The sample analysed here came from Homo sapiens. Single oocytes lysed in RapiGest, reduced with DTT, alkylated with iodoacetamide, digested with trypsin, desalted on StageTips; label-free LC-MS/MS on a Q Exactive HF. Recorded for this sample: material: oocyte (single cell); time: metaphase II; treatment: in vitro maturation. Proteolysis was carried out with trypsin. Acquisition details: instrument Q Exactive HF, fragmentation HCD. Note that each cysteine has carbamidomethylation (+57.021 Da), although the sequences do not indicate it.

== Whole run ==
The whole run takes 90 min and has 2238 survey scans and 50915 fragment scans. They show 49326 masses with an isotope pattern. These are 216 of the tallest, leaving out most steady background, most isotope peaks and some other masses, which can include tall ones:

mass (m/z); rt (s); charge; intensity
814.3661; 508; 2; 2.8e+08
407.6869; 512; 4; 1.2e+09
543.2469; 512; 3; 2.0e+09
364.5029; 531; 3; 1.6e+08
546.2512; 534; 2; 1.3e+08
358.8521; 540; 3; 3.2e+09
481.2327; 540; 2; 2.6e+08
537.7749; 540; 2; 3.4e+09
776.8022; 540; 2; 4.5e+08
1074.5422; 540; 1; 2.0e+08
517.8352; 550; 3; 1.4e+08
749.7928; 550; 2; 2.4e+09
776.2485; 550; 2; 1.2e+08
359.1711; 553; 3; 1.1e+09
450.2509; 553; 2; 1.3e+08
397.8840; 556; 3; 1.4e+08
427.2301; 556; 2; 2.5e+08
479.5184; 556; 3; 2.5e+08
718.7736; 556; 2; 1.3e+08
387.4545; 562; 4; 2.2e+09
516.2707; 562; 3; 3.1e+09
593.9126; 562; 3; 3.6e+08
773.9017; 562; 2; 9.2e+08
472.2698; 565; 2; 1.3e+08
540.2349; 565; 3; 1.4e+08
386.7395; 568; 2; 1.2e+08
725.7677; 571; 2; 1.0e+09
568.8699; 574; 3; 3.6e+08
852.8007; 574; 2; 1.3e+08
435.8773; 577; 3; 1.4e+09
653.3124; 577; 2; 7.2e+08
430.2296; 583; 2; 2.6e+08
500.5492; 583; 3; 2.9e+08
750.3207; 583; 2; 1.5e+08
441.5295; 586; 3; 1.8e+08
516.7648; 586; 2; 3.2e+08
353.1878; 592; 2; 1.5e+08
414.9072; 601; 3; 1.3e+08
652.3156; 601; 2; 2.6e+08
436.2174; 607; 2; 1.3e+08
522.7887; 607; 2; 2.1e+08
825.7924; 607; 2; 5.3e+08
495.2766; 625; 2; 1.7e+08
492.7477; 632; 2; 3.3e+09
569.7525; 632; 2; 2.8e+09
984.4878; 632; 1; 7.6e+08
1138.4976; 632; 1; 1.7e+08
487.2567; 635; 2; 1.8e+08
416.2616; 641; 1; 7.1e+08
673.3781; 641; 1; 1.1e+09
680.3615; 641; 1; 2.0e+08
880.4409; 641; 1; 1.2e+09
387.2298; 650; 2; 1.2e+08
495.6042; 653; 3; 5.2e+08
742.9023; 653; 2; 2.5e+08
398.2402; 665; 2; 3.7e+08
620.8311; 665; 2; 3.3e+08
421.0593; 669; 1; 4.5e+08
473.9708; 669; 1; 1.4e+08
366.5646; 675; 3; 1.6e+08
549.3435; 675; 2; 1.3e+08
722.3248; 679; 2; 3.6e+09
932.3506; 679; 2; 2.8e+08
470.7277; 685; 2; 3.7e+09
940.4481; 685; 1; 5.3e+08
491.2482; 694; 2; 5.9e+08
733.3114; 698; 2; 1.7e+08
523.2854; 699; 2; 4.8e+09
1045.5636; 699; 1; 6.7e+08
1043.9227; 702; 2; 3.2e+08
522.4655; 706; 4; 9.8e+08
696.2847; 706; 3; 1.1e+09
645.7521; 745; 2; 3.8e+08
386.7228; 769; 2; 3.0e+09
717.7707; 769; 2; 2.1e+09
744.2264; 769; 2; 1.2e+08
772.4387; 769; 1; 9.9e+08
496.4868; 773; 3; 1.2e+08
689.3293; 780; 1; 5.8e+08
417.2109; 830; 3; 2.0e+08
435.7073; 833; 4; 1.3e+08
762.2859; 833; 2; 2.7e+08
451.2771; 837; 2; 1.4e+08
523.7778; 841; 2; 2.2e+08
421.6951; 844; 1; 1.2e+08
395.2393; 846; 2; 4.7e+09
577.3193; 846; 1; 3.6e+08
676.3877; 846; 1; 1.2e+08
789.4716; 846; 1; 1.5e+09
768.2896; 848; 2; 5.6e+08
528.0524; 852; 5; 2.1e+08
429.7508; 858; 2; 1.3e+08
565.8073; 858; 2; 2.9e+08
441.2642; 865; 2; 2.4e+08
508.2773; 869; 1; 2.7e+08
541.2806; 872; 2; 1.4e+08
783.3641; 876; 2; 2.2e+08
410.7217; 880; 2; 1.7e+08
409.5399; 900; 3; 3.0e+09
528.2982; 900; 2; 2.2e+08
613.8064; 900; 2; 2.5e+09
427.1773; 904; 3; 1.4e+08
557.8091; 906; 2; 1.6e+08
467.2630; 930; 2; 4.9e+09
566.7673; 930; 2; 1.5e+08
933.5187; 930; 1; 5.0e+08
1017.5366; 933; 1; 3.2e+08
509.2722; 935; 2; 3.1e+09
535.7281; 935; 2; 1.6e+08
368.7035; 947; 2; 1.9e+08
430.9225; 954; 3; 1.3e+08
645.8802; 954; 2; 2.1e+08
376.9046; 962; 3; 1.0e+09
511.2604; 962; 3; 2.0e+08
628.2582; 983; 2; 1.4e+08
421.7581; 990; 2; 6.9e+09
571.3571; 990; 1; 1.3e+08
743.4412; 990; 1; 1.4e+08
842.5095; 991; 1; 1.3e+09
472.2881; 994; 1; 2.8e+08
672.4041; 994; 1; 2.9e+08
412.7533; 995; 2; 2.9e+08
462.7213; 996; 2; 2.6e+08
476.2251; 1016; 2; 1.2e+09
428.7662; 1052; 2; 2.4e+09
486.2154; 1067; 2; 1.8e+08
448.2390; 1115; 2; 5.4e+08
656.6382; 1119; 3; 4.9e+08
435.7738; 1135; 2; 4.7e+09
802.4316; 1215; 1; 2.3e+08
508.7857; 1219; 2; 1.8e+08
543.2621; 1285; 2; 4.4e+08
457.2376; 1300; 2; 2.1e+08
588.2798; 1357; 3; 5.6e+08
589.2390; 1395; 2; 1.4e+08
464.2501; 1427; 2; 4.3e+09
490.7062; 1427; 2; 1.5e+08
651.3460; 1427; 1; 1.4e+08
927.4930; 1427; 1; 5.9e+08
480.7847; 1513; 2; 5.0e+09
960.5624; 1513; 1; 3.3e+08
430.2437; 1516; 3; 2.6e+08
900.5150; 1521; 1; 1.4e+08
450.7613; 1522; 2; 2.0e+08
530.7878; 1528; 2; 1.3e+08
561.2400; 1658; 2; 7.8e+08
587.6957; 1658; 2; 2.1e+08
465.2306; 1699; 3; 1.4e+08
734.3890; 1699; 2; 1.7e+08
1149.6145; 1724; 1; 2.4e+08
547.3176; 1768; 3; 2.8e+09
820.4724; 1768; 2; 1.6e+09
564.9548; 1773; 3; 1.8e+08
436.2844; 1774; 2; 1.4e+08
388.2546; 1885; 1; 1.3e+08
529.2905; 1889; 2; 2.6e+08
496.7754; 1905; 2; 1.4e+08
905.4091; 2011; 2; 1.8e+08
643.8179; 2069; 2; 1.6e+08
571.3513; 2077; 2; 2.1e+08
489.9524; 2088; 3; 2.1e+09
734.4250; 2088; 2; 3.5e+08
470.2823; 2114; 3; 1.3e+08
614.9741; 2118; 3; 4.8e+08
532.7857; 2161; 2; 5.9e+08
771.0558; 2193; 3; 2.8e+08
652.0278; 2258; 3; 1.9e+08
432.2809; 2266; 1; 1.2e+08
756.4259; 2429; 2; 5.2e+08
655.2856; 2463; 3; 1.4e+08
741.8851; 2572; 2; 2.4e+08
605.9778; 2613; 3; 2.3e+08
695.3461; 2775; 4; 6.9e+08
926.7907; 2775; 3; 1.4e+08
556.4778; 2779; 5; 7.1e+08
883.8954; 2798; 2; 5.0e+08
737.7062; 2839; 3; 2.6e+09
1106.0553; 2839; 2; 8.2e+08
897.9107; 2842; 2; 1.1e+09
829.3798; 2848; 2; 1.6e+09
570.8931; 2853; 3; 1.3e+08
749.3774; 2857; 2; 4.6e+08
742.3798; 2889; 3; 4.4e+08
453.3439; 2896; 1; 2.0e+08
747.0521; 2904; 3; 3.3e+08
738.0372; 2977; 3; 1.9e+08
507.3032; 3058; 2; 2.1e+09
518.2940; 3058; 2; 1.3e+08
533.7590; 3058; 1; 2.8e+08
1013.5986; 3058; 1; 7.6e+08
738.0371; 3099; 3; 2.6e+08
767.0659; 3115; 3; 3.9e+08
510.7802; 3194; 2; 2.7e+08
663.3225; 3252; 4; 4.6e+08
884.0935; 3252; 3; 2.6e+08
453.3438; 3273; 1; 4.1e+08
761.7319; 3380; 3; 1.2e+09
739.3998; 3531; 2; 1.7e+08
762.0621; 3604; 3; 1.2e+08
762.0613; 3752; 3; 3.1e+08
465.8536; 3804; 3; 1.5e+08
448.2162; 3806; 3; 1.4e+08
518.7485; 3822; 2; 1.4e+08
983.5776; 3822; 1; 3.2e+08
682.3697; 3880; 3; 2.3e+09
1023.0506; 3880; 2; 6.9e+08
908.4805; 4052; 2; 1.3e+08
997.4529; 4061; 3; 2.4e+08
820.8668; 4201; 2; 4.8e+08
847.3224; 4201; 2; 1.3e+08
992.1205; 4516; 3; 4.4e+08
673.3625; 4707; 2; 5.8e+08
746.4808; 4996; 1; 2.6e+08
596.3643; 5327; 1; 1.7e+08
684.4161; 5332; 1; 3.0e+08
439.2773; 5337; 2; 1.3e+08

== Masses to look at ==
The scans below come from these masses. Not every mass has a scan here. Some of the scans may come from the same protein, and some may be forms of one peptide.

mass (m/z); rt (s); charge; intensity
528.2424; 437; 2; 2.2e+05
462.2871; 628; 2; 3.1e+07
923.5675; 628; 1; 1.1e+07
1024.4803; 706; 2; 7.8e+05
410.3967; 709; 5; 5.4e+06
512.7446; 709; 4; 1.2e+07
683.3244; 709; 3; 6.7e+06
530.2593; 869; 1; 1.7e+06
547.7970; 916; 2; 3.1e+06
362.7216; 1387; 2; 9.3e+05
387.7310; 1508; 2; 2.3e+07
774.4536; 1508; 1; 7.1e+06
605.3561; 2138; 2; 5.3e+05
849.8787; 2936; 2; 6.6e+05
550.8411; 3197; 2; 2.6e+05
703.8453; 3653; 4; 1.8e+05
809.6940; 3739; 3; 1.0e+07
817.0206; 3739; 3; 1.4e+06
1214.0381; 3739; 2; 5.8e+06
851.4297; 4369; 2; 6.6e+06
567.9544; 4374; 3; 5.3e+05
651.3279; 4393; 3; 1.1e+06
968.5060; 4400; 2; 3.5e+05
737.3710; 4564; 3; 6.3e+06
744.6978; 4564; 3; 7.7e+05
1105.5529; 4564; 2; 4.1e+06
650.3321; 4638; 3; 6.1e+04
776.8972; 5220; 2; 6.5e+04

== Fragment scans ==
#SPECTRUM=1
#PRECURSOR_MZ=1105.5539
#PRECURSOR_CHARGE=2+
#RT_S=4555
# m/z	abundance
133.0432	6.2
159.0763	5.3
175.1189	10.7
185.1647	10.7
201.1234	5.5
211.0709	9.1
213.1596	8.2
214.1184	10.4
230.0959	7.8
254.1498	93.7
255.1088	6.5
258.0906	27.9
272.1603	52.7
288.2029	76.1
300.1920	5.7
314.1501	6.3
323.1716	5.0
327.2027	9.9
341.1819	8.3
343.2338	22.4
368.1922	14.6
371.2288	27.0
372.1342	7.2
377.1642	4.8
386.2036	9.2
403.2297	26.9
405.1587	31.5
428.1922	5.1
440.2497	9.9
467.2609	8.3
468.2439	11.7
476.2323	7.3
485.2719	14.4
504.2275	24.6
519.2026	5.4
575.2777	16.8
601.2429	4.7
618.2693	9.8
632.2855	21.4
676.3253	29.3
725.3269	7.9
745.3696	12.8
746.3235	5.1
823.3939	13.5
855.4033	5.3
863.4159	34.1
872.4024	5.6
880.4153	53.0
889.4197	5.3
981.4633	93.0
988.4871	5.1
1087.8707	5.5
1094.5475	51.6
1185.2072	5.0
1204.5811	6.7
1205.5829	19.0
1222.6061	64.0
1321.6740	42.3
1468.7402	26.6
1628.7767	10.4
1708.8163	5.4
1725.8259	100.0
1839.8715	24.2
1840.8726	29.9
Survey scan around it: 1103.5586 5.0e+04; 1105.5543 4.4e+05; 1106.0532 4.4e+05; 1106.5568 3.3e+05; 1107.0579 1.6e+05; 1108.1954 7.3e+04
Marked peaks: 175.1189 -> y1 +R | 288.2029 -> y2 +L | 403.2297 -> y3 +D | 575.2777 -> y5 +GD | 676.3253 -> y6 +T | 823.3939 -> y7 +F | 880.4153 -> y8 +G | 981.4633 -> y9 +T | 1094.5475 -> y10 +I | 1222.6061 -> y11 +Q | 1321.6740 -> y12 +V | 1468.7402 -> y13 +F | 1628.7767 -> y14 +C | 1725.8259 -> y15 +P | 863.4159 -> y15²⁺ | 1839.8715 -> y16 +N | 159.0763 -> b2 +AS | 272.1603 -> b3 +L | 371.2288 -> b4 +V | 485.2719 -> b5 +N | 889.4197 -> b8 +PCF | 988.4871 -> b9 +V | 386.2036 -> y3-NH3 | 1205.5829 -> y11-NH3 | 254.1498 -> b3-H2O | 467.2609 -> b5-H2O | 468.2439 -> b5-NH3 | 725.3269 -> b7-NH3 | 872.4024 -> b8-NH3 | 343.2338 -> a4 | 185.1647 -> int(LV-CO) | 201.1234 -> int(SL) | 213.1596 -> int(LV) | 214.1184 -> int(VN) | 230.0959 -> int(PC-CO) | 258.0906 -> int(PC) | 300.1920 -> int(SLV) | 327.2027 -> int(LVN) | 372.1342 -> int(NPC) | 405.1587 -> int(PCF) | 504.2275 -> int(PCFV) | 519.2026 -> int(NPCF) | 632.2855 -> int(PCFVQ) | 745.3696 -> int(PCFVQI) | 133.0432 -> immonium C(cam) | 1840.8726 -> y16 M+1
Peptide call: ASLVNPCFVQITGFTGDDLR (confidence 99%)
Source protein: NACHT, LRR and PYD domains-containing protein 13 (NLRP13, Q86W25)

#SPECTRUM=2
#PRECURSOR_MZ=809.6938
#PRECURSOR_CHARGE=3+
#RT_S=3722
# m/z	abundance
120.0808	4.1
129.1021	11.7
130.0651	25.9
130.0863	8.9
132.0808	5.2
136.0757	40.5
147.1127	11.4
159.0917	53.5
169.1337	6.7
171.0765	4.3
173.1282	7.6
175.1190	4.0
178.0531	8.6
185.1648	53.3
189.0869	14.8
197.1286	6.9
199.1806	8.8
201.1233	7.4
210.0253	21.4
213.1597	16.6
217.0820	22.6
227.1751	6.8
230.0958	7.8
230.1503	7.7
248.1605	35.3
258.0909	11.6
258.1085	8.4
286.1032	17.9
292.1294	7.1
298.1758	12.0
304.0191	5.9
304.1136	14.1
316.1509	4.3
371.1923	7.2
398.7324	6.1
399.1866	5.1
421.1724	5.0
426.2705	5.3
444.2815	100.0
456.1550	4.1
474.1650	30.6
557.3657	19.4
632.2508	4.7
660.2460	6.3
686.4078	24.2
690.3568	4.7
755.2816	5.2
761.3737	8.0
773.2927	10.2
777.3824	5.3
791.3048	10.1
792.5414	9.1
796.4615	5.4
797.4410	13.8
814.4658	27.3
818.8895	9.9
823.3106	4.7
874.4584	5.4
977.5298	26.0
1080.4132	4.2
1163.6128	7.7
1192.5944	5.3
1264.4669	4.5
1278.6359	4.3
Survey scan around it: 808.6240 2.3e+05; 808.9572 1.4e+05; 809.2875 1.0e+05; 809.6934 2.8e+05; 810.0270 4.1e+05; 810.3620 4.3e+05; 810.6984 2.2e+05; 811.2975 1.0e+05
Marked peaks: 147.1127 -> y1 +K | 248.1605 -> y2 +T | 444.2815 -> y4 +PV | 557.3657 -> y5 +L | 686.4078 -> y6 +E | 814.4658 -> y7 +Q | 977.5298 -> y8 +Y | 1163.6128 -> y9 +W | 1278.6359 -> y10 +D | 818.8895 -> y13²⁺ +PCT | 217.0820 -> b2 +SE | 304.1136 -> b3 +S | 791.3048 -> b8 | 1264.4669 -> b12 | 129.1021 -> y1-H2O | 130.0863 -> y1-NH3 | 230.1503 -> y2-H2O | 426.2705 -> y4-H2O | 796.4615 -> y7-H2O | 797.4410 -> y7-NH3 | 398.7324 -> y7-H2O²⁺ | 286.1032 -> b3-H2O | 399.1866 -> b4-H2O | 773.2927 -> b8-H2O | 189.0869 -> a2 | 169.1337 -> int(PV-CO) | 173.1282 -> int(SL-CO) | 197.1286 -> int(PV) | 201.1233 -> int(SL) | 230.0958 -> int(PC-CO) | 258.0909 -> int(PC) | 258.1085 -> int(QE) | 292.1294 -> int(YQ) | 298.1758 -> int(PVT) | 316.1509 -> int(SLD) | 371.1923 -> int(QEL) | 421.1724 -> int(YQE) | 474.1650 -> int(PCTD) | 660.2460 -> int(PCTDW) | 823.3106 -> int(PCTDWY) | 136.0757 -> immonium Y | 159.0917 -> immonium W
Peptide call: SESLDDGSPCTDWYQELPVTK (confidence 99%)
Source protein: NACHT, LRR and PYD domains-containing protein 13 (NLRP13, Q86W25)

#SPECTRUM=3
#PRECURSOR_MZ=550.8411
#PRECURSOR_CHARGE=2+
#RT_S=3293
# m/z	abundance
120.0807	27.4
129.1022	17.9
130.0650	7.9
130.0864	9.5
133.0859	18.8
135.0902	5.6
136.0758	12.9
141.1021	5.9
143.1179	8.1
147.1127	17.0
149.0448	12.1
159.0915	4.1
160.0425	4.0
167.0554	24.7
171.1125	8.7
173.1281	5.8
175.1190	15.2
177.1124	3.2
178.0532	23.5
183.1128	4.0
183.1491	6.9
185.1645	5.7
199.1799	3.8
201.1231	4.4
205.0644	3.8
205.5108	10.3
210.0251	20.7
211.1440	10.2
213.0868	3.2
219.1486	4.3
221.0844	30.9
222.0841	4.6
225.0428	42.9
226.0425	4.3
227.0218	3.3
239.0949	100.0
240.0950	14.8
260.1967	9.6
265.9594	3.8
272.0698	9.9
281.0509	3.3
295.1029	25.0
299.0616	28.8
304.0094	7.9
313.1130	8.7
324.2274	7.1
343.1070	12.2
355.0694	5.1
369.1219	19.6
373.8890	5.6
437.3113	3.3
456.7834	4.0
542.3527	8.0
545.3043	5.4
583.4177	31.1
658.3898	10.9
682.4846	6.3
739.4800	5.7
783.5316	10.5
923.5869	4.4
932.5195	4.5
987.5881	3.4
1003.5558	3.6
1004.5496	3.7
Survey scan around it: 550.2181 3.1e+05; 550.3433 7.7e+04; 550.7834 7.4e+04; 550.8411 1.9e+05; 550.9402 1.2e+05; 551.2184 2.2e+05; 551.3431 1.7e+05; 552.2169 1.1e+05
Marked peaks: 147.1127 -> y1 +K | 260.1967 -> y2 +L | 583.4177 -> y5 +PLI | 682.4846 -> y6 +V | 783.5316 -> y7 +T | 987.5881 -> y9 +GM[+15.9949] | 171.1125 -> b2 +LG | 129.1022 -> y1-H2O | 130.0864 -> y1-NH3 | 456.7834 -> y8-H2O²⁺ | 923.5869 -> y9-CH4SO | 143.1179 -> a2
Peptide call: LGM[+15.9949]TVPLILK (confidence 90%)
Source protein: NACHT, LRR and PYD domains-containing protein 13 (NLRP13, Q86W25)

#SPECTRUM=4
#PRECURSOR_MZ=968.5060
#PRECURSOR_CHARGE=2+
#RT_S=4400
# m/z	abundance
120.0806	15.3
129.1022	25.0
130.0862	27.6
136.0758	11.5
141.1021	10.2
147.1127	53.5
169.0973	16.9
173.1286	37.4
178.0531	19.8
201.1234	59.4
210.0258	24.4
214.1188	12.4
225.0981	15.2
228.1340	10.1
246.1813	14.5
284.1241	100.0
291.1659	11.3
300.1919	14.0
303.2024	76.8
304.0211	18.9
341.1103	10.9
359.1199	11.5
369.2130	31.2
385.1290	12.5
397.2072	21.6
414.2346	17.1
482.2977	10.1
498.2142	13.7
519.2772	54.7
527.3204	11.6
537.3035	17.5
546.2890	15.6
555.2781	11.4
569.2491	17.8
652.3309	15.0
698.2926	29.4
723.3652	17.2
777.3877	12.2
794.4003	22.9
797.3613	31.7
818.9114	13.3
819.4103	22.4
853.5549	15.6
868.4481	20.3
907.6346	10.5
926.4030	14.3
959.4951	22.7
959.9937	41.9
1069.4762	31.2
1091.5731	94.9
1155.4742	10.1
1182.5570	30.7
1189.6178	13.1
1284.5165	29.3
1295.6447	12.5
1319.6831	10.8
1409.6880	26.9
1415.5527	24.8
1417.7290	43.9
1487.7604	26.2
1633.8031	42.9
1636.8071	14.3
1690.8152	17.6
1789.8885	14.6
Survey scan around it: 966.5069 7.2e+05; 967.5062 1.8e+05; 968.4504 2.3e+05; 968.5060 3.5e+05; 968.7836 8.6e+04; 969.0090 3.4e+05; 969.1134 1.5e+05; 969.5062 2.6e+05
Marked peaks: 147.1127 -> y1 +K | 246.1813 -> y2 +V | 303.2024 -> y3 +G | 519.2772 -> y5 +TD | 1069.4762 -> y10 | 1182.5570 -> y11 +L | 1295.6447 -> y12 +L | 1409.6880 -> y13 +N | 1636.8071 -> y15 +NL | 818.9114 -> y15²⁺ | 868.4481 -> y16²⁺ +V | 201.1234 -> b2 +SL | 300.1919 -> b3 +V | 414.2346 -> b4 +N | 527.3204 -> b5 +L | 1417.7290 -> b13 | 1633.8031 -> b15 +TD | 1690.8152 -> b16 +G | 1789.8885 -> b17 +V | 129.1022 -> y1-H2O | 130.0862 -> y1-NH3 | 498.2142 -> y9-NH3²⁺ | 397.2072 -> b4-NH3 | 173.1286 -> a2 | 959.4951 -> parent-H2O²⁺ | 959.9937 -> parent-NH3²⁺ | 214.1188 -> int(VN) | 228.1340 -> int(NL) | 819.4103 -> y15²⁺ M+1
Peptide call: SLVNLNLLGNELDTDGVK and a sodium ion in place of a proton (+21.982 Da), position not fixed by the fragments (confidence 90%)
Source protein: NACHT, LRR and PYD domains-containing protein 13 (NLRP13, Q86W25)

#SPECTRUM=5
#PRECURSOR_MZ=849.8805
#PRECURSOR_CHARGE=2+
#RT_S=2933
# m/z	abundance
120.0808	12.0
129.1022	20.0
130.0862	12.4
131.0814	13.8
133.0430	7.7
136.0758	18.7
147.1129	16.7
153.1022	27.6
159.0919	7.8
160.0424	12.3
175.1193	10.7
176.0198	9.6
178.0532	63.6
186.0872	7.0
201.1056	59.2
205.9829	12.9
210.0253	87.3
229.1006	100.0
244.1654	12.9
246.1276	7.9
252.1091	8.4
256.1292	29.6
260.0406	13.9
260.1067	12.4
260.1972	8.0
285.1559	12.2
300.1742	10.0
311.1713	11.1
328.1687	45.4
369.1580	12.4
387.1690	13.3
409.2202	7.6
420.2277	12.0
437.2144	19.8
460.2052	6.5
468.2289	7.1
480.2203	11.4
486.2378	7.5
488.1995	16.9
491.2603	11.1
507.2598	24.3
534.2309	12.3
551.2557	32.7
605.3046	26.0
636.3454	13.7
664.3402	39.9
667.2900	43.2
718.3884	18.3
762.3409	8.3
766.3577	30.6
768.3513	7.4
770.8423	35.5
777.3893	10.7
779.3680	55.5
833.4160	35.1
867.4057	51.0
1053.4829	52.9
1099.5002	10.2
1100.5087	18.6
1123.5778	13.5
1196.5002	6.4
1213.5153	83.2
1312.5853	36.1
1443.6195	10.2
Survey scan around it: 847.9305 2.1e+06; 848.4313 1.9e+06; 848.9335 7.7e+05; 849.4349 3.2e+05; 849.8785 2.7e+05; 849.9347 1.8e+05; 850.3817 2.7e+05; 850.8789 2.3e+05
Marked peaks: 147.1129 -> y1 +K | 260.1972 -> y2 +L | 420.2277 -> y3 +C | 507.2598 -> y4 +S | 667.2900 -> y5 +C | 766.3577 -> y6 +V | 867.4057 -> y7 +T | 1053.4829 -> y8 +W | 1213.5153 -> y9 +C | 1312.5853 -> y10 +V | 1443.6195 -> y11 +M | 770.8423 -> y12²⁺ +P | 256.1292 -> b3 +SAP | 387.1690 -> b4 +M | 486.2378 -> b5 +V | 129.1022 -> y1-H2O | 130.0862 -> y1-NH3 | 1196.5002 -> y9-NH3 | 369.1580 -> b4-H2O | 468.2289 -> b5-H2O | 131.0814 -> a2 | 328.1687 -> int(PMV) | 488.1995 -> int(PMVC) | 133.0430 -> immonium C(cam) | 159.0919 -> immonium W
Peptide call: SAPMVCWTVCSCLK (confidence 99%)
Source protein: NACHT, LRR and PYD domains-containing protein 13 (NLRP13, Q86W25)

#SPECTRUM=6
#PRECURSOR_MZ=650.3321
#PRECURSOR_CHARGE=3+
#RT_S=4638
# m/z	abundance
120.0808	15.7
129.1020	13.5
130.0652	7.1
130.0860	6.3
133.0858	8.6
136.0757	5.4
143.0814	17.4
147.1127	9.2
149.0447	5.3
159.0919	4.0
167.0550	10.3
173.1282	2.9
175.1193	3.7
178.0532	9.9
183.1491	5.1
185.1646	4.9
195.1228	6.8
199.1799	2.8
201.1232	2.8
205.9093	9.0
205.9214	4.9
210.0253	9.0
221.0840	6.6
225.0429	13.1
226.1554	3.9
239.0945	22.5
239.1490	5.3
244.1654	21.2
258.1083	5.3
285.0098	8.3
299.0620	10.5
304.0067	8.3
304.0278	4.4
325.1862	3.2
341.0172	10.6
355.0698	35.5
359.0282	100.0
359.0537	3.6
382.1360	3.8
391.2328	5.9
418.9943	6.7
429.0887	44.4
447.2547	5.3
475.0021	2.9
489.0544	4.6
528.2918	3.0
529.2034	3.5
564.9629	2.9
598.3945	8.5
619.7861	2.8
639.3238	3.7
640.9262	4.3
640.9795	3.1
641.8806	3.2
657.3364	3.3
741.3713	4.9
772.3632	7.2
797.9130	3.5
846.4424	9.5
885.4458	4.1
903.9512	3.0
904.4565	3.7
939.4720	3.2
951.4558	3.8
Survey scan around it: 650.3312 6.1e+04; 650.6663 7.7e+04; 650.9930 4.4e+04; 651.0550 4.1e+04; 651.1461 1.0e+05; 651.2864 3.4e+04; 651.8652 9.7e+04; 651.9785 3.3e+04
Marked peaks: none
Peptide call: unknown

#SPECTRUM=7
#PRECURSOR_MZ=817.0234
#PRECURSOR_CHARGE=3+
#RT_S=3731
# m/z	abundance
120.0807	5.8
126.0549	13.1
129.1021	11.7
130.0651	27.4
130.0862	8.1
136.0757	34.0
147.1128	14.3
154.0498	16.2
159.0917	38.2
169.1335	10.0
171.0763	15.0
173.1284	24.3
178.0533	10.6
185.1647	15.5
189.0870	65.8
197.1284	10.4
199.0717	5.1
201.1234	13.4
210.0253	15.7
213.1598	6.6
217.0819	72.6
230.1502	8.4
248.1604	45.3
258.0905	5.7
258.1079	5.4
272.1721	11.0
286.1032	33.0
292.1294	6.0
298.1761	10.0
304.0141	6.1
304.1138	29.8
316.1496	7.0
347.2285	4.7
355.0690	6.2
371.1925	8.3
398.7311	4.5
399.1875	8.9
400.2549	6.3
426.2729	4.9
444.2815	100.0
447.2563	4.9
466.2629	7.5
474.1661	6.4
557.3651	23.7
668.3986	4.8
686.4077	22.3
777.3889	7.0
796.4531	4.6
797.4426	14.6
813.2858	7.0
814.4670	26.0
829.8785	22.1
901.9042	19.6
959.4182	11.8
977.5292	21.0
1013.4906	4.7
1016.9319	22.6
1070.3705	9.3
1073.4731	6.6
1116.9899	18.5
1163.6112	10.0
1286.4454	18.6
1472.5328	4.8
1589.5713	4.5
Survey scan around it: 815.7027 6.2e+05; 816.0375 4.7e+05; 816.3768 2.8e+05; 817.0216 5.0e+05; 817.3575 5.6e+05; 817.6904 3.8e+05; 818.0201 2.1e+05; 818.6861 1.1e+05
Relative to scan 2, this peptide measures about 21.99 Da heavier. The peaks in common include scan 2's y1, y2, y4, y5, y6, y7, y8 and y9. Shifted by that mass, divided by the ion's charge: scan 2's b12 to 1286.4454, y13²⁺ to 829.8785.
Marked peaks: 147.1128 -> y1 +K | 248.1604 -> y2 +T | 347.2285 -> y3 +V | 444.2815 -> y4 +P | 557.3651 -> y5 +L | 686.4077 -> y6 +E | 814.4670 -> y7 +Q | 977.5292 -> y8 +Y | 1163.6112 -> y9 +W | 829.8785 -> y13²⁺ | 901.9042 -> y15²⁺ +GS | 959.4182 -> y16²⁺ +D | 1016.9319 -> y17²⁺ +D | 1073.4731 -> y18²⁺ +L | 1116.9899 -> y19²⁺ +S | 217.0819 -> b2 +SE | 304.1138 -> b3 +S | 1286.4454 -> b12 | 1472.5328 -> b13 +W | 129.1021 -> y1-H2O | 130.0862 -> y1-NH3 | 230.1502 -> y2-H2O | 426.2729 -> y4-H2O | 668.3986 -> y6-H2O | 796.4531 -> y7-H2O | 797.4426 -> y7-NH3 | 398.7311 -> y7-H2O²⁺ | 199.0717 -> b2-H2O | 286.1032 -> b3-H2O | 399.1875 -> b4-H2O | 189.0870 -> a2 | 169.1335 -> int(PV-CO) | 173.1284 -> int(SL-CO) | 197.1284 -> int(PV) | 201.1234 -> int(SL) | 258.0905 -> int(PC) | 258.1079 -> int(QE) | 292.1294 -> int(YQ) | 298.1761 -> int(PVT) | 316.1496 -> int(SLD) | 371.1925 -> int(QEL) | 136.0757 -> immonium Y | 159.0917 -> immonium W
Peptide call: SESLDDGSPCTDWYQELPVTK plus a sodium ion in place of a proton (+21.982 Da), site not determined (confidence 90%)
Source protein: NACHT, LRR and PYD domains-containing protein 13 (NLRP13, Q86W25)

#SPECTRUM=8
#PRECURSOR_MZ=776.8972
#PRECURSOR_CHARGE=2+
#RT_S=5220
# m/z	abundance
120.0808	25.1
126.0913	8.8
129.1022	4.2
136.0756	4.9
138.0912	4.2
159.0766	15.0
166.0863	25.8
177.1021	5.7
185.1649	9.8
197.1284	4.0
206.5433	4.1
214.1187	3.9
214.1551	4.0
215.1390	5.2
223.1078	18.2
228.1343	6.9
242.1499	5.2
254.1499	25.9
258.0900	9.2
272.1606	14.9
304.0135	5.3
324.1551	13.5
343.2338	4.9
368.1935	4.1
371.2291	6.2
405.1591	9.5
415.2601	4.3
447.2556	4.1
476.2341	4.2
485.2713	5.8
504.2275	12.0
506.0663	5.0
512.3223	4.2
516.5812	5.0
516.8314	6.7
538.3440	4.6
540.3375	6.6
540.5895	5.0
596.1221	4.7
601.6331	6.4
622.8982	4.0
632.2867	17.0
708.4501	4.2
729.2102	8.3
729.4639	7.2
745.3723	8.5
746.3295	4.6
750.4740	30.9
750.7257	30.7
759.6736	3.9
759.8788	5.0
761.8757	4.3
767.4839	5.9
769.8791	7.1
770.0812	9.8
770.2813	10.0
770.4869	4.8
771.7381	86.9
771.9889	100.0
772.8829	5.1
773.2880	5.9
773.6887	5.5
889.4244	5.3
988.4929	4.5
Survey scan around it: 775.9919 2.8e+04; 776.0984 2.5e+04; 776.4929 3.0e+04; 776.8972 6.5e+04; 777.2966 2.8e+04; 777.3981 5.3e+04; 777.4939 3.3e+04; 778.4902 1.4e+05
Against scan 1, the neutral mass is about 657.31 Da lighter. The peaks in common include that scan's b2, b3, b4, b5, b8 and b9. Shifted by that mass: scan 1's y7 to 166.0863 (y1 here), y8 to 223.1078 (y2 here), y9 to 324.1551 (y3 here).
Marked peaks: 166.0863 -> y1 +F | 223.1078 -> y2 +G | 324.1551 -> y3 +T | 159.0766 -> b2 +AS | 272.1606 -> b3 +L | 371.2291 -> b4 +V | 485.2713 -> b5 +N | 889.4244 -> b8 +PCF | 988.4929 -> b9 +V | 254.1499 -> b3-H2O | 343.2338 -> a4 | 405.1591 -> int(PCF) | 504.2275 -> int(PCFV) | 632.2867 -> int(PCFVQ) | 745.3723 -> int(PCFVQI) | 120.0808 -> immonium F
Peptide call: ASLVNPCFVQITGF (confidence 99%)
Source protein: NACHT, LRR and PYD domains-containing protein 13 (NLRP13, Q86W25)

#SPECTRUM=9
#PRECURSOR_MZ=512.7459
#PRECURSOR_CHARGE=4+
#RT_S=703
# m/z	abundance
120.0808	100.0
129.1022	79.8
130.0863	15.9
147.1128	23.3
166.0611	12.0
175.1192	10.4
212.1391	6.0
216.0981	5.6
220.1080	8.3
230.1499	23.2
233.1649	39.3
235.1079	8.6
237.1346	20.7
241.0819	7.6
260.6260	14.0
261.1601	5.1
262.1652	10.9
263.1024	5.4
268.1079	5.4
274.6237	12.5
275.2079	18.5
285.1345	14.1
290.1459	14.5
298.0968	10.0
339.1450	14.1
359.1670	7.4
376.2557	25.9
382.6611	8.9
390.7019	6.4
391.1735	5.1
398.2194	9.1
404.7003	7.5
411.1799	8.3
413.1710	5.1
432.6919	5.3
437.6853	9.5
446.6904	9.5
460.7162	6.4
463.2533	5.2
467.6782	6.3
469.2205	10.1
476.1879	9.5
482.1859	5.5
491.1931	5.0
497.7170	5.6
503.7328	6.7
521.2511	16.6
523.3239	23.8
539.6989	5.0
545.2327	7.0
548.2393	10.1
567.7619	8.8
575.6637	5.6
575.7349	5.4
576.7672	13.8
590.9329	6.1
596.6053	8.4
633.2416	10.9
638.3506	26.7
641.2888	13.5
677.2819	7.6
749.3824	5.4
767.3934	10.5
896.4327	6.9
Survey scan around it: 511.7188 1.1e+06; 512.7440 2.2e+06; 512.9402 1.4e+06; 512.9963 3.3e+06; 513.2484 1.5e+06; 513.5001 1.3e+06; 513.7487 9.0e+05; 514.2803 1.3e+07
Marked peaks: 147.1128 -> y1 +K | 275.2079 -> y2 +K | 376.2557 -> y3 +T | 523.3239 -> y4 +F | 262.1652 -> y4²⁺ | 638.3506 -> y5 +D | 767.3934 -> y6 +E | 896.4327 -> y7 +E | 596.6053 -> y14³⁺ | 261.1601 -> b2 +LF | 398.2194 -> b3 +H | 404.7003 -> b6²⁺ +CLH | 469.2205 -> b7²⁺ +E | 576.7672 -> b9²⁺ +SQ | 641.2888 -> b10²⁺ +E | 129.1022 -> y1-H2O | 130.0863 -> y1-NH3 | 749.3824 -> y6-H2O | 503.7328 -> b8-H2O²⁺ | 567.7619 -> b9-H2O²⁺ | 233.1649 -> a2 | 212.1391 -> int(TK-H2O) | 216.0981 -> int(SQ) | 230.1499 -> int(TK) | 235.1079 -> int(DF-CO) | 263.1024 -> int(DF) | 285.1345 -> int(FH) | 298.0968 -> int(HC) | 411.1799 -> int(HCL) | 548.2393 -> int(HCLH) | 120.0808 -> immonium F
Peptide call: LFHCLHESQEEDFTKK (confidence 99%)
Source protein: NACHT, LRR and PYD domains-containing protein 13 (NLRP13, Q86W25)

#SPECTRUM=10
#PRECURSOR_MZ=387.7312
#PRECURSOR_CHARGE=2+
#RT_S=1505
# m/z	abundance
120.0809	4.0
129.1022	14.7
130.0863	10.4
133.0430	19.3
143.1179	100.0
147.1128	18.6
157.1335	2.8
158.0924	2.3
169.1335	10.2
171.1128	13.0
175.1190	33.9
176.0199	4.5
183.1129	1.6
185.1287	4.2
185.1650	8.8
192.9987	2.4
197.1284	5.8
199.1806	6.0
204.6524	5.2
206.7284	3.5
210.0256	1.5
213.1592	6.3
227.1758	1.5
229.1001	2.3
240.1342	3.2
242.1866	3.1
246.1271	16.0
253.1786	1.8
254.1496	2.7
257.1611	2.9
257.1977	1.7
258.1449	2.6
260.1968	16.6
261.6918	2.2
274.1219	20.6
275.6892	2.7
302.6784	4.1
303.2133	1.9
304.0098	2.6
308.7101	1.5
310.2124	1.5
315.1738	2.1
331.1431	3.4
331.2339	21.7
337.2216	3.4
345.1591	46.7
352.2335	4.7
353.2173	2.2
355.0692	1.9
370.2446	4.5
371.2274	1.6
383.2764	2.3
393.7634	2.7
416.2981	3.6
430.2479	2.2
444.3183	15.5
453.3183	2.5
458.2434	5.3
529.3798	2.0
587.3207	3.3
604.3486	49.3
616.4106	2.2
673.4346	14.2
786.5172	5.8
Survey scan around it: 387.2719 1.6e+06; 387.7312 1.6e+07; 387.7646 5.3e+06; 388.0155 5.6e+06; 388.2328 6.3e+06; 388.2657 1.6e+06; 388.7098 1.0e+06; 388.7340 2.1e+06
Marked peaks: 147.1128 -> y1 +K | 260.1968 -> y2 +L | 331.2339 -> y3 +A | 444.3183 -> y4 +L | 604.3486 -> y5 +C | 302.6784 -> y5²⁺ | 171.1128 -> b2 +GL | 331.1431 -> b3 +C | 129.1022 -> y1-H2O | 130.0863 -> y1-NH3 | 242.1866 -> y2-H2O | 587.3207 -> y5-NH3 | 143.1179 -> a2 | 157.1335 -> int(LA-CO) | 185.1287 -> int(LA) | 246.1271 -> int(LC-CO) | 274.1219 -> int(LC) | 345.1591 -> int(CLA) | 458.2434 -> int(LCLA) | 133.0430 -> immonium C(cam)
Peptide call: GLCLALK (confidence 98%)
Source protein: NACHT, LRR and PYD domains-containing protein 13 (NLRP13, Q86W25)
Further peaks fit a co-eluting peptide: KKPVPVLLGSLLKR (4+, m/z 387.76): 175.1190 -> y1 | 257.1977 -> b2 | 303.2133 -> y2 | 416.2981 -> y3 | 453.3183 -> b4 | 529.3798 -> y4 | 616.4106 -> y5 | 673.4346 -> y6 | 786.5172 -> y7

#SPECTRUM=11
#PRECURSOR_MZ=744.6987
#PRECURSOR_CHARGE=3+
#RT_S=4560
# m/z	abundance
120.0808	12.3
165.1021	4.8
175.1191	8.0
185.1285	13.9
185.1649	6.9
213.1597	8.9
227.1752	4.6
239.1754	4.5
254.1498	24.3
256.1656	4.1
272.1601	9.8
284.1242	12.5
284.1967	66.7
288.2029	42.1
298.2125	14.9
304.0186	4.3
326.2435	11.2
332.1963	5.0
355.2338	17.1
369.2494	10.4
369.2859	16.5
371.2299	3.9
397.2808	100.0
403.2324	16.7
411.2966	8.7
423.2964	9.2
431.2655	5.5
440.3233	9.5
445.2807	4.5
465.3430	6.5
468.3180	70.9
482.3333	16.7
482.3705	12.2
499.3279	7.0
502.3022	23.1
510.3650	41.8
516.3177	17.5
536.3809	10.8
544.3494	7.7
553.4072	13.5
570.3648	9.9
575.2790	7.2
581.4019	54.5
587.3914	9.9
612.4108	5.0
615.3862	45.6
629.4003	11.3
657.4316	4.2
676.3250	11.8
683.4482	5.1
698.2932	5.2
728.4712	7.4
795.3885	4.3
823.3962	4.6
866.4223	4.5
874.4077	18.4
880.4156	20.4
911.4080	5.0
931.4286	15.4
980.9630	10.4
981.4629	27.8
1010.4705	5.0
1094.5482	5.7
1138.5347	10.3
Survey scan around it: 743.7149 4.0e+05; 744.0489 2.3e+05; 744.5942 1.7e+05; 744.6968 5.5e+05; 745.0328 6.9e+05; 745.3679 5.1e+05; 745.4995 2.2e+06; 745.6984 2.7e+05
Marked peaks: none
Peptide call: no reliable match

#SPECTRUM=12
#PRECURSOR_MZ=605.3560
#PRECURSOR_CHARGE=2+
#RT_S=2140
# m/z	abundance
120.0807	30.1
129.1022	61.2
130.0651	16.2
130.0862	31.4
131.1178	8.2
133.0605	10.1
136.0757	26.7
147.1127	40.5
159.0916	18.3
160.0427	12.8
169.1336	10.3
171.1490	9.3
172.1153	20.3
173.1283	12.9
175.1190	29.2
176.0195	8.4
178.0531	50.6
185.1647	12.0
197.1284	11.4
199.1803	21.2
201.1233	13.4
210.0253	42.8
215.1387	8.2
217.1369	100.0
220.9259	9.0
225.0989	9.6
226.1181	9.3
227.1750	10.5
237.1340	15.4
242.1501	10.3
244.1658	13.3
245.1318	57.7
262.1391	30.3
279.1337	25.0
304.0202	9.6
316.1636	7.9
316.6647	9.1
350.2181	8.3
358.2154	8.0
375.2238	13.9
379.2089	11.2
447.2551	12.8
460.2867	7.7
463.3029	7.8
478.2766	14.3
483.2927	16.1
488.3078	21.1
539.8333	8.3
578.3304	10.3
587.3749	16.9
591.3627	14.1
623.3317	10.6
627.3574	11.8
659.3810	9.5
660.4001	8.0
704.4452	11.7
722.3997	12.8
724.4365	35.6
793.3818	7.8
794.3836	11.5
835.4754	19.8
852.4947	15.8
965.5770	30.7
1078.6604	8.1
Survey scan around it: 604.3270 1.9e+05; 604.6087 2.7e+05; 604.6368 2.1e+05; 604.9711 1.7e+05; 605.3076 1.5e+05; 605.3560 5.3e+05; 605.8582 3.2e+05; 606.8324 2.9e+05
Marked peaks: 147.1127 -> y1 +K | 262.1391 -> y2 +D | 375.2238 -> y3 +L | 488.3078 -> y4 +L | 587.3749 -> y5 +V | 724.4365 -> y6 +H | 852.4947 -> y7 +Q | 965.5770 -> y8 +L | 483.2927 -> y8²⁺ | 1078.6604 -> y9 +L | 539.8333 -> y9²⁺ | 245.1318 -> b2 +ML | 358.2154 -> b3 +L | 623.3317 -> b5 +QH | 722.3997 -> b6 +V | 129.1022 -> y1-H2O | 130.0862 -> y1-NH3 | 217.1369 -> a2 | 199.1803 -> int(LL-CO) | 227.1750 -> int(LL) | 237.1340 -> int(HV) | 242.1501 -> int(LQ) | 350.2181 -> int(HVL) | 379.2089 -> int(LQH) | 463.3029 -> int(HVLL) | 478.2766 -> int(LQHV)
Peptide call: MLLQHVLLDK (confidence 99%)
Source protein: NACHT, LRR and PYD domains-containing protein 13 (NLRP13, Q86W25)

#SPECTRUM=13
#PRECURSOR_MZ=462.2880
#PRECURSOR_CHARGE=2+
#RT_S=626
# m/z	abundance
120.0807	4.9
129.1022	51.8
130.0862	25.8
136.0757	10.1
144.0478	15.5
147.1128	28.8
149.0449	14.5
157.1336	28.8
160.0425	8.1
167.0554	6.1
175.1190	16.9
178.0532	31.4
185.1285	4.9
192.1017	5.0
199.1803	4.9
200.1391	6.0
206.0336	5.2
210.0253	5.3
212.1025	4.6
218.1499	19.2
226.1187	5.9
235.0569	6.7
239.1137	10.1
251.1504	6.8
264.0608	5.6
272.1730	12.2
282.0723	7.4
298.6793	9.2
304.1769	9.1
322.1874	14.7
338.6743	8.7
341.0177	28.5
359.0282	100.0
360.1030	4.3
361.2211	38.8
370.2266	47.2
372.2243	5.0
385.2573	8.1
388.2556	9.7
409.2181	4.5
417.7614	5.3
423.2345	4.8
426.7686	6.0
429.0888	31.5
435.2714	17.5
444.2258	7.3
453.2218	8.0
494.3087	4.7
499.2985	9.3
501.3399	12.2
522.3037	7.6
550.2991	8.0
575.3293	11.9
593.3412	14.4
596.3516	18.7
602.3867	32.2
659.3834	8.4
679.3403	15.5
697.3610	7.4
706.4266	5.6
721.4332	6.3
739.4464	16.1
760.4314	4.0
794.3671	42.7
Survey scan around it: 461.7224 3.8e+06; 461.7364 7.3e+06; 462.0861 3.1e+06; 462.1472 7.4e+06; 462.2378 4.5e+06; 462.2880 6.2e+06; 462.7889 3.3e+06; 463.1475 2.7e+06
Marked peaks: 147.1128 -> y1 +K | 218.1499 -> y2 +A | 388.2556 -> y4 +GL | 501.3399 -> y5 +L | 602.3867 -> y6 +T | 739.4464 -> y7 +H | 370.2266 -> y7²⁺ | 426.7686 -> y8²⁺ +L | 185.1285 -> b2 +AL | 322.1874 -> b3 +H | 423.2345 -> b4 +T | 593.3412 -> b6 +LG | 706.4266 -> b7 +L | 129.1022 -> y1-H2O | 130.0862 -> y1-NH3 | 200.1391 -> y2-H2O | 721.4332 -> y7-H2O | 361.2211 -> y7-H2O²⁺ | 417.7614 -> y8-H2O²⁺ | 304.1769 -> b3-H2O | 575.3293 -> b6-H2O | 157.1336 -> a2 | 409.2181 -> int(HTLG)
Peptide call: ALHTLGLAK (confidence 99%)
Source protein: NACHT, LRR and PYD domains-containing protein 13 (NLRP13, Q86W25)

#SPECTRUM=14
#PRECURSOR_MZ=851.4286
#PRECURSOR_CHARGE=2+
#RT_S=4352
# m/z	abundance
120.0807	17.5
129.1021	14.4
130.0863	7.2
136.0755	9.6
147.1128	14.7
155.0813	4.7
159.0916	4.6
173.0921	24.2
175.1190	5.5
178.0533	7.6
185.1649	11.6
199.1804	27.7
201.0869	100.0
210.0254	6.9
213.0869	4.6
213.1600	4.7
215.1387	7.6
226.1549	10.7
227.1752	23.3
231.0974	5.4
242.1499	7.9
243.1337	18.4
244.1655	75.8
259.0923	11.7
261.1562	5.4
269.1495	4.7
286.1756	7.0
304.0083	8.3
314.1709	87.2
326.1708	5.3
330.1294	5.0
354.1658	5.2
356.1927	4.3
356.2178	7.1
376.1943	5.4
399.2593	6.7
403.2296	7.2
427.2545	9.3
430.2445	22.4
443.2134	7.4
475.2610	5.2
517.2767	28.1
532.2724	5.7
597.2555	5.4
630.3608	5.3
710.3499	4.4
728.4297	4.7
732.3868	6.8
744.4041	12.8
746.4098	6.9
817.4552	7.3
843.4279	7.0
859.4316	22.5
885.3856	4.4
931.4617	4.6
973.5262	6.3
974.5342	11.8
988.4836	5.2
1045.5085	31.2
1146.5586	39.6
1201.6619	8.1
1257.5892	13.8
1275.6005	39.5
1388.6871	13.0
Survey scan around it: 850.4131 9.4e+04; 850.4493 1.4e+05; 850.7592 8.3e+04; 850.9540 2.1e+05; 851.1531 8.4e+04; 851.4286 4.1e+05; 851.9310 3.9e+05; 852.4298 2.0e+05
Marked peaks: 147.1128 -> y1 +K | 244.1655 -> y2 +P | 430.2445 -> y3 +W | 517.2767 -> y4 +S | 630.3608 -> y5 +I | 744.4041 -> y6 +N | 859.4316 -> y7 +D | 1045.5085 -> y8 +W | 1146.5586 -> y9 +T | 1275.6005 -> y10 +E | 1388.6871 -> y11 +L | 201.0869 -> b2 +AE | 314.1709 -> b3 +L | 427.2545 -> b4 +L | 843.4279 -> b7 +ETW | 129.1021 -> y1-H2O | 130.0863 -> y1-NH3 | 226.1549 -> y2-H2O | 1257.5892 -> y10-H2O | 173.0921 -> a2 | 286.1756 -> a3 | 399.2593 -> a4 | 199.1804 -> int(LL-CO) | 213.0869 -> int(ET-H2O) | 215.1387 -> int(EL-CO) | 227.1752 -> int(LL) | 231.0974 -> int(ET) | 243.1337 -> int(EL) | 356.2178 -> int(ELL) | 159.0916 -> immonium W
Peptide call: AELLETWDNISWPK (confidence 99%)
Source protein: NACHT, LRR and PYD domains-containing protein 13 (NLRP13, Q86W25)
Further peaks fit a co-eluting peptide: EELQNLIQSLEAANK (2+, m/z 850.45): 259.0923 -> b2 | 261.1562 -> y2 | 403.2296 -> y4 | 532.2724 -> y5 | 732.3868 -> y7 | 973.5262 -> y9

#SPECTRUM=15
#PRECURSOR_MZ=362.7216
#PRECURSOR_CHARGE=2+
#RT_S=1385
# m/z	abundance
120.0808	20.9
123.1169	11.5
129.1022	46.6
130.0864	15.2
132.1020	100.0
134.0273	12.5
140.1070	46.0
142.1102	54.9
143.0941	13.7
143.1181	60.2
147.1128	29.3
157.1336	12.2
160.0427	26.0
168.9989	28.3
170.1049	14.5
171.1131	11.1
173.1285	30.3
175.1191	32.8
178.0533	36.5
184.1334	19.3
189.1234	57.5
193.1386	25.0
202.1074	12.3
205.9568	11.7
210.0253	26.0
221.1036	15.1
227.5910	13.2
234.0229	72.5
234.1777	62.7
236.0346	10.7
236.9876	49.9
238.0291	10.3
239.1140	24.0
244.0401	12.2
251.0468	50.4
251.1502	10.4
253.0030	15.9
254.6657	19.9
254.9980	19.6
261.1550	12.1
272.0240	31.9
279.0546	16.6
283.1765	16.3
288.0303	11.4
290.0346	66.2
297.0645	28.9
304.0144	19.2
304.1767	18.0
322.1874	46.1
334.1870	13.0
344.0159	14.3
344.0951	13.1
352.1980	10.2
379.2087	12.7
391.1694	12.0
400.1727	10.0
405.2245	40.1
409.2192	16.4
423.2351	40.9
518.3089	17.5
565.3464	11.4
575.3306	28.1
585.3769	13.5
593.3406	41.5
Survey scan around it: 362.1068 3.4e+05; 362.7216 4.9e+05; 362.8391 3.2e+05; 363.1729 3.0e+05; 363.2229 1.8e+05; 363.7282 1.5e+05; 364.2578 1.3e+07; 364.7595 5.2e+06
Relative to scan 13, this peptide measures about 199.13 Da lighter. The peaks in common include scan 13's b3, b4 and b6. Moved by the same mass: that scan's y4 to 189.1234 (y2 here).
Marked peaks: 132.1020 -> y1 +L | 189.1234 -> y2 +G | 322.1874 -> b3 +ALH | 423.2351 -> b4 +T | 593.3406 -> b6 +LG | 171.1131 -> y2-H2O | 304.1767 -> b3-H2O | 405.2245 -> b4-H2O | 518.3089 -> b5-H2O | 575.3306 -> b6-H2O | 157.1336 -> a2 | 565.3464 -> a6 | 334.1870 -> int(LHT-H2O) | 352.1980 -> int(LHT) | 409.2192 -> int(HTLG)
Peptide call: ALHTLGL (confidence 90%)
Source protein: NACHT, LRR and PYD domains-containing protein 13 (NLRP13, Q86W25)

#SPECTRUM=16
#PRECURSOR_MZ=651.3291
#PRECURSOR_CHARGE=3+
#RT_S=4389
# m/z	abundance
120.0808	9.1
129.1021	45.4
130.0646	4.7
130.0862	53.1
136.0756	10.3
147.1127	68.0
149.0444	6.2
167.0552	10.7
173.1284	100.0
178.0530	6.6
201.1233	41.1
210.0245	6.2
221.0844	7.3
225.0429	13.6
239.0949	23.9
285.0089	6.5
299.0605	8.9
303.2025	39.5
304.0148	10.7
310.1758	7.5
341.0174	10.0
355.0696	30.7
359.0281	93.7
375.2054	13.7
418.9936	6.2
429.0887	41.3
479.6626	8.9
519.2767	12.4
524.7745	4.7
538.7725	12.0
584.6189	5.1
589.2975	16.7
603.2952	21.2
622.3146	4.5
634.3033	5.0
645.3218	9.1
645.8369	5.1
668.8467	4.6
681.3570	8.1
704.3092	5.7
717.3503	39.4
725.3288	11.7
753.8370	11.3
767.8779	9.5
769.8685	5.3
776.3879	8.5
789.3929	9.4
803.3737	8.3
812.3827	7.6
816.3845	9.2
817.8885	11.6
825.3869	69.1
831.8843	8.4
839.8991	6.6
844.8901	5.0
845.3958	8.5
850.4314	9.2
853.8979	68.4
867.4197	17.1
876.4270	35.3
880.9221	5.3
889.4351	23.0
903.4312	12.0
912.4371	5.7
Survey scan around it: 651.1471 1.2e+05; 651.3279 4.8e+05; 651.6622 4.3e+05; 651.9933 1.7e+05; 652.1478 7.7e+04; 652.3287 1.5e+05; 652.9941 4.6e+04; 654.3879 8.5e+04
Marked peaks: 147.1127 -> y1 +K | 303.2025 -> y3 +GV | 519.2767 -> y5 +TD | 634.3033 -> y6 +D | 769.8685 -> y14²⁺ | 876.4270 -> y16²⁺ +VN | 584.6189 -> y16³⁺ | 622.3146 -> y17³⁺ +L | 201.1233 -> b2 +SL | 129.1021 -> y1-H2O | 130.0862 -> y1-NH3 | 817.8885 -> y15-H2O²⁺ | 867.4197 -> y16-H2O²⁺ | 173.1284 -> a2 | 645.3218 -> parent-H2O³⁺
Peptide call: SLVNLNLLGNELDTDGVK with a calcium ion in place of two protons (+37.947 Da) (unlocalised) (confidence 40%) / something else (confidence 60%)
Source protein: NACHT, LRR and PYD domains-containing protein 13 (NLRP13, Q86W25), if the peptide is right

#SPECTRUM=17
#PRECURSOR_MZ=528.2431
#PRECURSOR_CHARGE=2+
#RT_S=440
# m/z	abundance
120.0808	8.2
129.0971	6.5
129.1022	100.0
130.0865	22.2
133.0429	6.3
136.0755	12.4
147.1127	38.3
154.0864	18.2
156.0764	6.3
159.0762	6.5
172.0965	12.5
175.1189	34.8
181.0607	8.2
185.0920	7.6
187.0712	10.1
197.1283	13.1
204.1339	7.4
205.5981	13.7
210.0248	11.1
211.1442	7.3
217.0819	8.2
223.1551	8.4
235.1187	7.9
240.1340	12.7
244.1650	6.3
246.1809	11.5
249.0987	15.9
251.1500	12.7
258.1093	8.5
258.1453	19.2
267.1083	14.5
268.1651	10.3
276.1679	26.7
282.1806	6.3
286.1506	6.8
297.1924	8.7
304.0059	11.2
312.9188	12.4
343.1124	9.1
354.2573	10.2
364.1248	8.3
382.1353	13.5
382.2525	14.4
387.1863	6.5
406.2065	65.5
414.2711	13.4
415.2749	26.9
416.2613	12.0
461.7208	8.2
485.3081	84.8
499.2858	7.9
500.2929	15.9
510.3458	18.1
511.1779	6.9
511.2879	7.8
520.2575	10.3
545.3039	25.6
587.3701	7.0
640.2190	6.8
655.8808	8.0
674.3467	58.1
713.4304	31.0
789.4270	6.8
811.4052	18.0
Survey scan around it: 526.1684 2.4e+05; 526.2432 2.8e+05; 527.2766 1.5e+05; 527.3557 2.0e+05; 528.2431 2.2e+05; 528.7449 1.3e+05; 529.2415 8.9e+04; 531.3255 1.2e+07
Marked peaks: 175.1189 -> y1 +R | 416.2613 -> y3 +LQ | 545.3039 -> y4 +E | 674.3467 -> y5 +E | 811.4052 -> y6 +H | 406.2065 -> y6²⁺ | 382.1353 -> b3 +DEH | 511.1779 -> b4 +E | 640.2190 -> b5 +E | 286.1506 -> y2-NH3 | 461.7208 -> y7-H2O²⁺ | 364.1248 -> b3-H2O | 217.0819 -> a2
Peptide call: DEHEELQR (confidence 99%)
Source protein: NACHT, LRR and PYD domains-containing protein 13 (NLRP13, Q86W25)

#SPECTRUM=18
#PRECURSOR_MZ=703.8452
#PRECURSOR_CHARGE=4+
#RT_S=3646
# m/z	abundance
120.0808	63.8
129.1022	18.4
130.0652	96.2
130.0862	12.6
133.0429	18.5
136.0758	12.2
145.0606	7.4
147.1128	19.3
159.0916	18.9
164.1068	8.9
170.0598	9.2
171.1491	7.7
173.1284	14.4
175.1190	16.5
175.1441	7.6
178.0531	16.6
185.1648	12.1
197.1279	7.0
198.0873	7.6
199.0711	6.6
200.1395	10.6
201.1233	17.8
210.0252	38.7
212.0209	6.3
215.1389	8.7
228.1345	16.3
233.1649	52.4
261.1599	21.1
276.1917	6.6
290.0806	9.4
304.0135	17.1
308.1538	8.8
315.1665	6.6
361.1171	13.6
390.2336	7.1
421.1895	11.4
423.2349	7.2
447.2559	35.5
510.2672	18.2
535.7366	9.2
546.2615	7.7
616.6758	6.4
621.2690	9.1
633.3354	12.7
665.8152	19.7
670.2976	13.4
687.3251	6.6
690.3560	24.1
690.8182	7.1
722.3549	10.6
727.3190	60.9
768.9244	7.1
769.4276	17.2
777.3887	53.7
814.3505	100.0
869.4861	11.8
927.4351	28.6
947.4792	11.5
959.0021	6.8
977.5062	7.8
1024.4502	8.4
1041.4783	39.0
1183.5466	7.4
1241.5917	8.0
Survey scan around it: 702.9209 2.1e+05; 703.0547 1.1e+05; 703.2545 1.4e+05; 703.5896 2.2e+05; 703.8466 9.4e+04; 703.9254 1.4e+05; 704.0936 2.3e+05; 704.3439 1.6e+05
Marked peaks: 175.1190 -> y1 +R | 423.2349 -> y3 +FT | 510.2672 -> y4 +S | 670.2976 -> y5 +C | 727.3190 -> y6 +G | 814.3505 -> y7 +S | 927.4351 -> y8 +L | 1041.4783 -> y9 +N | 1241.5917 -> y11 +SL | 261.1599 -> b2 +FL | 421.1895 -> b3 +C | 621.2690 -> b5 +EA | 947.4792 -> b8 +LGR | 665.8152 -> b12²⁺ | 722.3549 -> b13²⁺ +L | 1024.4502 -> y9-NH3 | 233.1649 -> a2 | 145.0606 -> int(SG) | 173.1284 -> int(SL-CO) | 200.1395 -> int(NL-CO) | 201.1233 -> int(SL) | 228.1345 -> int(NL) | 290.0806 -> int(CE) | 315.1665 -> int(SLN) | 361.1171 -> int(CEA) | 120.0808 -> immonium F | 133.0429 -> immonium C(cam)
Peptide call: FLCEALGRPDGNLQSLNLSGCSFTR (confidence 99%)
Source protein: NACHT, LRR and PYD domains-containing protein 13 (NLRP13, Q86W25)

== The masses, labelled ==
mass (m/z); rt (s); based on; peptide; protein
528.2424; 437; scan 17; DEHEELQR; NLRP13
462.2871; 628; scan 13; ALHTLGLAK; NLRP13
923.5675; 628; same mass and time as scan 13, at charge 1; ALHTLGLAK; NLRP13
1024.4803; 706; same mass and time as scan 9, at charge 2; LFHCLHESQEEDFTKK; NLRP13
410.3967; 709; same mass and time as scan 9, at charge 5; LFHCLHESQEEDFTKK; NLRP13
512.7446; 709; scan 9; LFHCLHESQEEDFTKK; NLRP13
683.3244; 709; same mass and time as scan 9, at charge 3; LFHCLHESQEEDFTKK; NLRP13
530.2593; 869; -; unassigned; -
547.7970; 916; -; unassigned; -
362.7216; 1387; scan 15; ALHTLGL; NLRP13
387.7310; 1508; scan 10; GLCLALK; NLRP13
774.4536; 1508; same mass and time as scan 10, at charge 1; GLCLALK; NLRP13
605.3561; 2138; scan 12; MLLQHVLLDK; NLRP13
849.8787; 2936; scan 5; SAPMVCWTVCSCLK; NLRP13
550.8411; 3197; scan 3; LGM[+15.9949]TVPLILK; NLRP13
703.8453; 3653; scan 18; FLCEALGRPDGNLQSLNLSGCSFTR; NLRP13
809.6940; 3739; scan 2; SESLDDGSPCTDWYQELPVTK; NLRP13
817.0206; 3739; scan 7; SESLDDGSPCTDWYQELPVTK with a sodium ion in place of a proton (+21.982 Da); the site is not settled; NLRP13
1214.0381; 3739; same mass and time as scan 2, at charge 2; SESLDDGSPCTDWYQELPVTK; NLRP13
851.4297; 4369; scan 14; AELLETWDNISWPK; NLRP13
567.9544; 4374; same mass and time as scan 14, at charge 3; AELLETWDNISWPK; NLRP13
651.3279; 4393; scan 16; SLVNLNLLGNELDTDGVK + a calcium ion in place of two protons (+37.947 Da) (site open) (only a guess); NLRP13, if the peptide is right
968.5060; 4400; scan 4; SLVNLNLLGNELDTDGVK + a sodium ion in place of a proton (+21.982 Da) (site open); NLRP13
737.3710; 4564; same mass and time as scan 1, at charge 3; ASLVNPCFVQITGFTGDDLR; NLRP13
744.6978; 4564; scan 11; unassigned; -
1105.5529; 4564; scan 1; ASLVNPCFVQITGFTGDDLR; NLRP13
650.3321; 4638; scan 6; unassigned; -
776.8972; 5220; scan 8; ASLVNPCFVQITGF; NLRP13

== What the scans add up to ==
- Scans 1, 2, 3, 4, 5, 7, 8, 9, 10, 12, 13, 14, 15, 17 and 18: 14 peptides of NACHT, LRR and PYD domains-containing protein 13 (NLRP13, Q86W25). These scans cover residues 186-199, 210-217, 323-343, 373-392, 423-436, 568-577, 638-653, 745-751, 794-803, 914-938, 981-989 and 1009-1026 of its 1043 residues. Scan 16 may belong here too.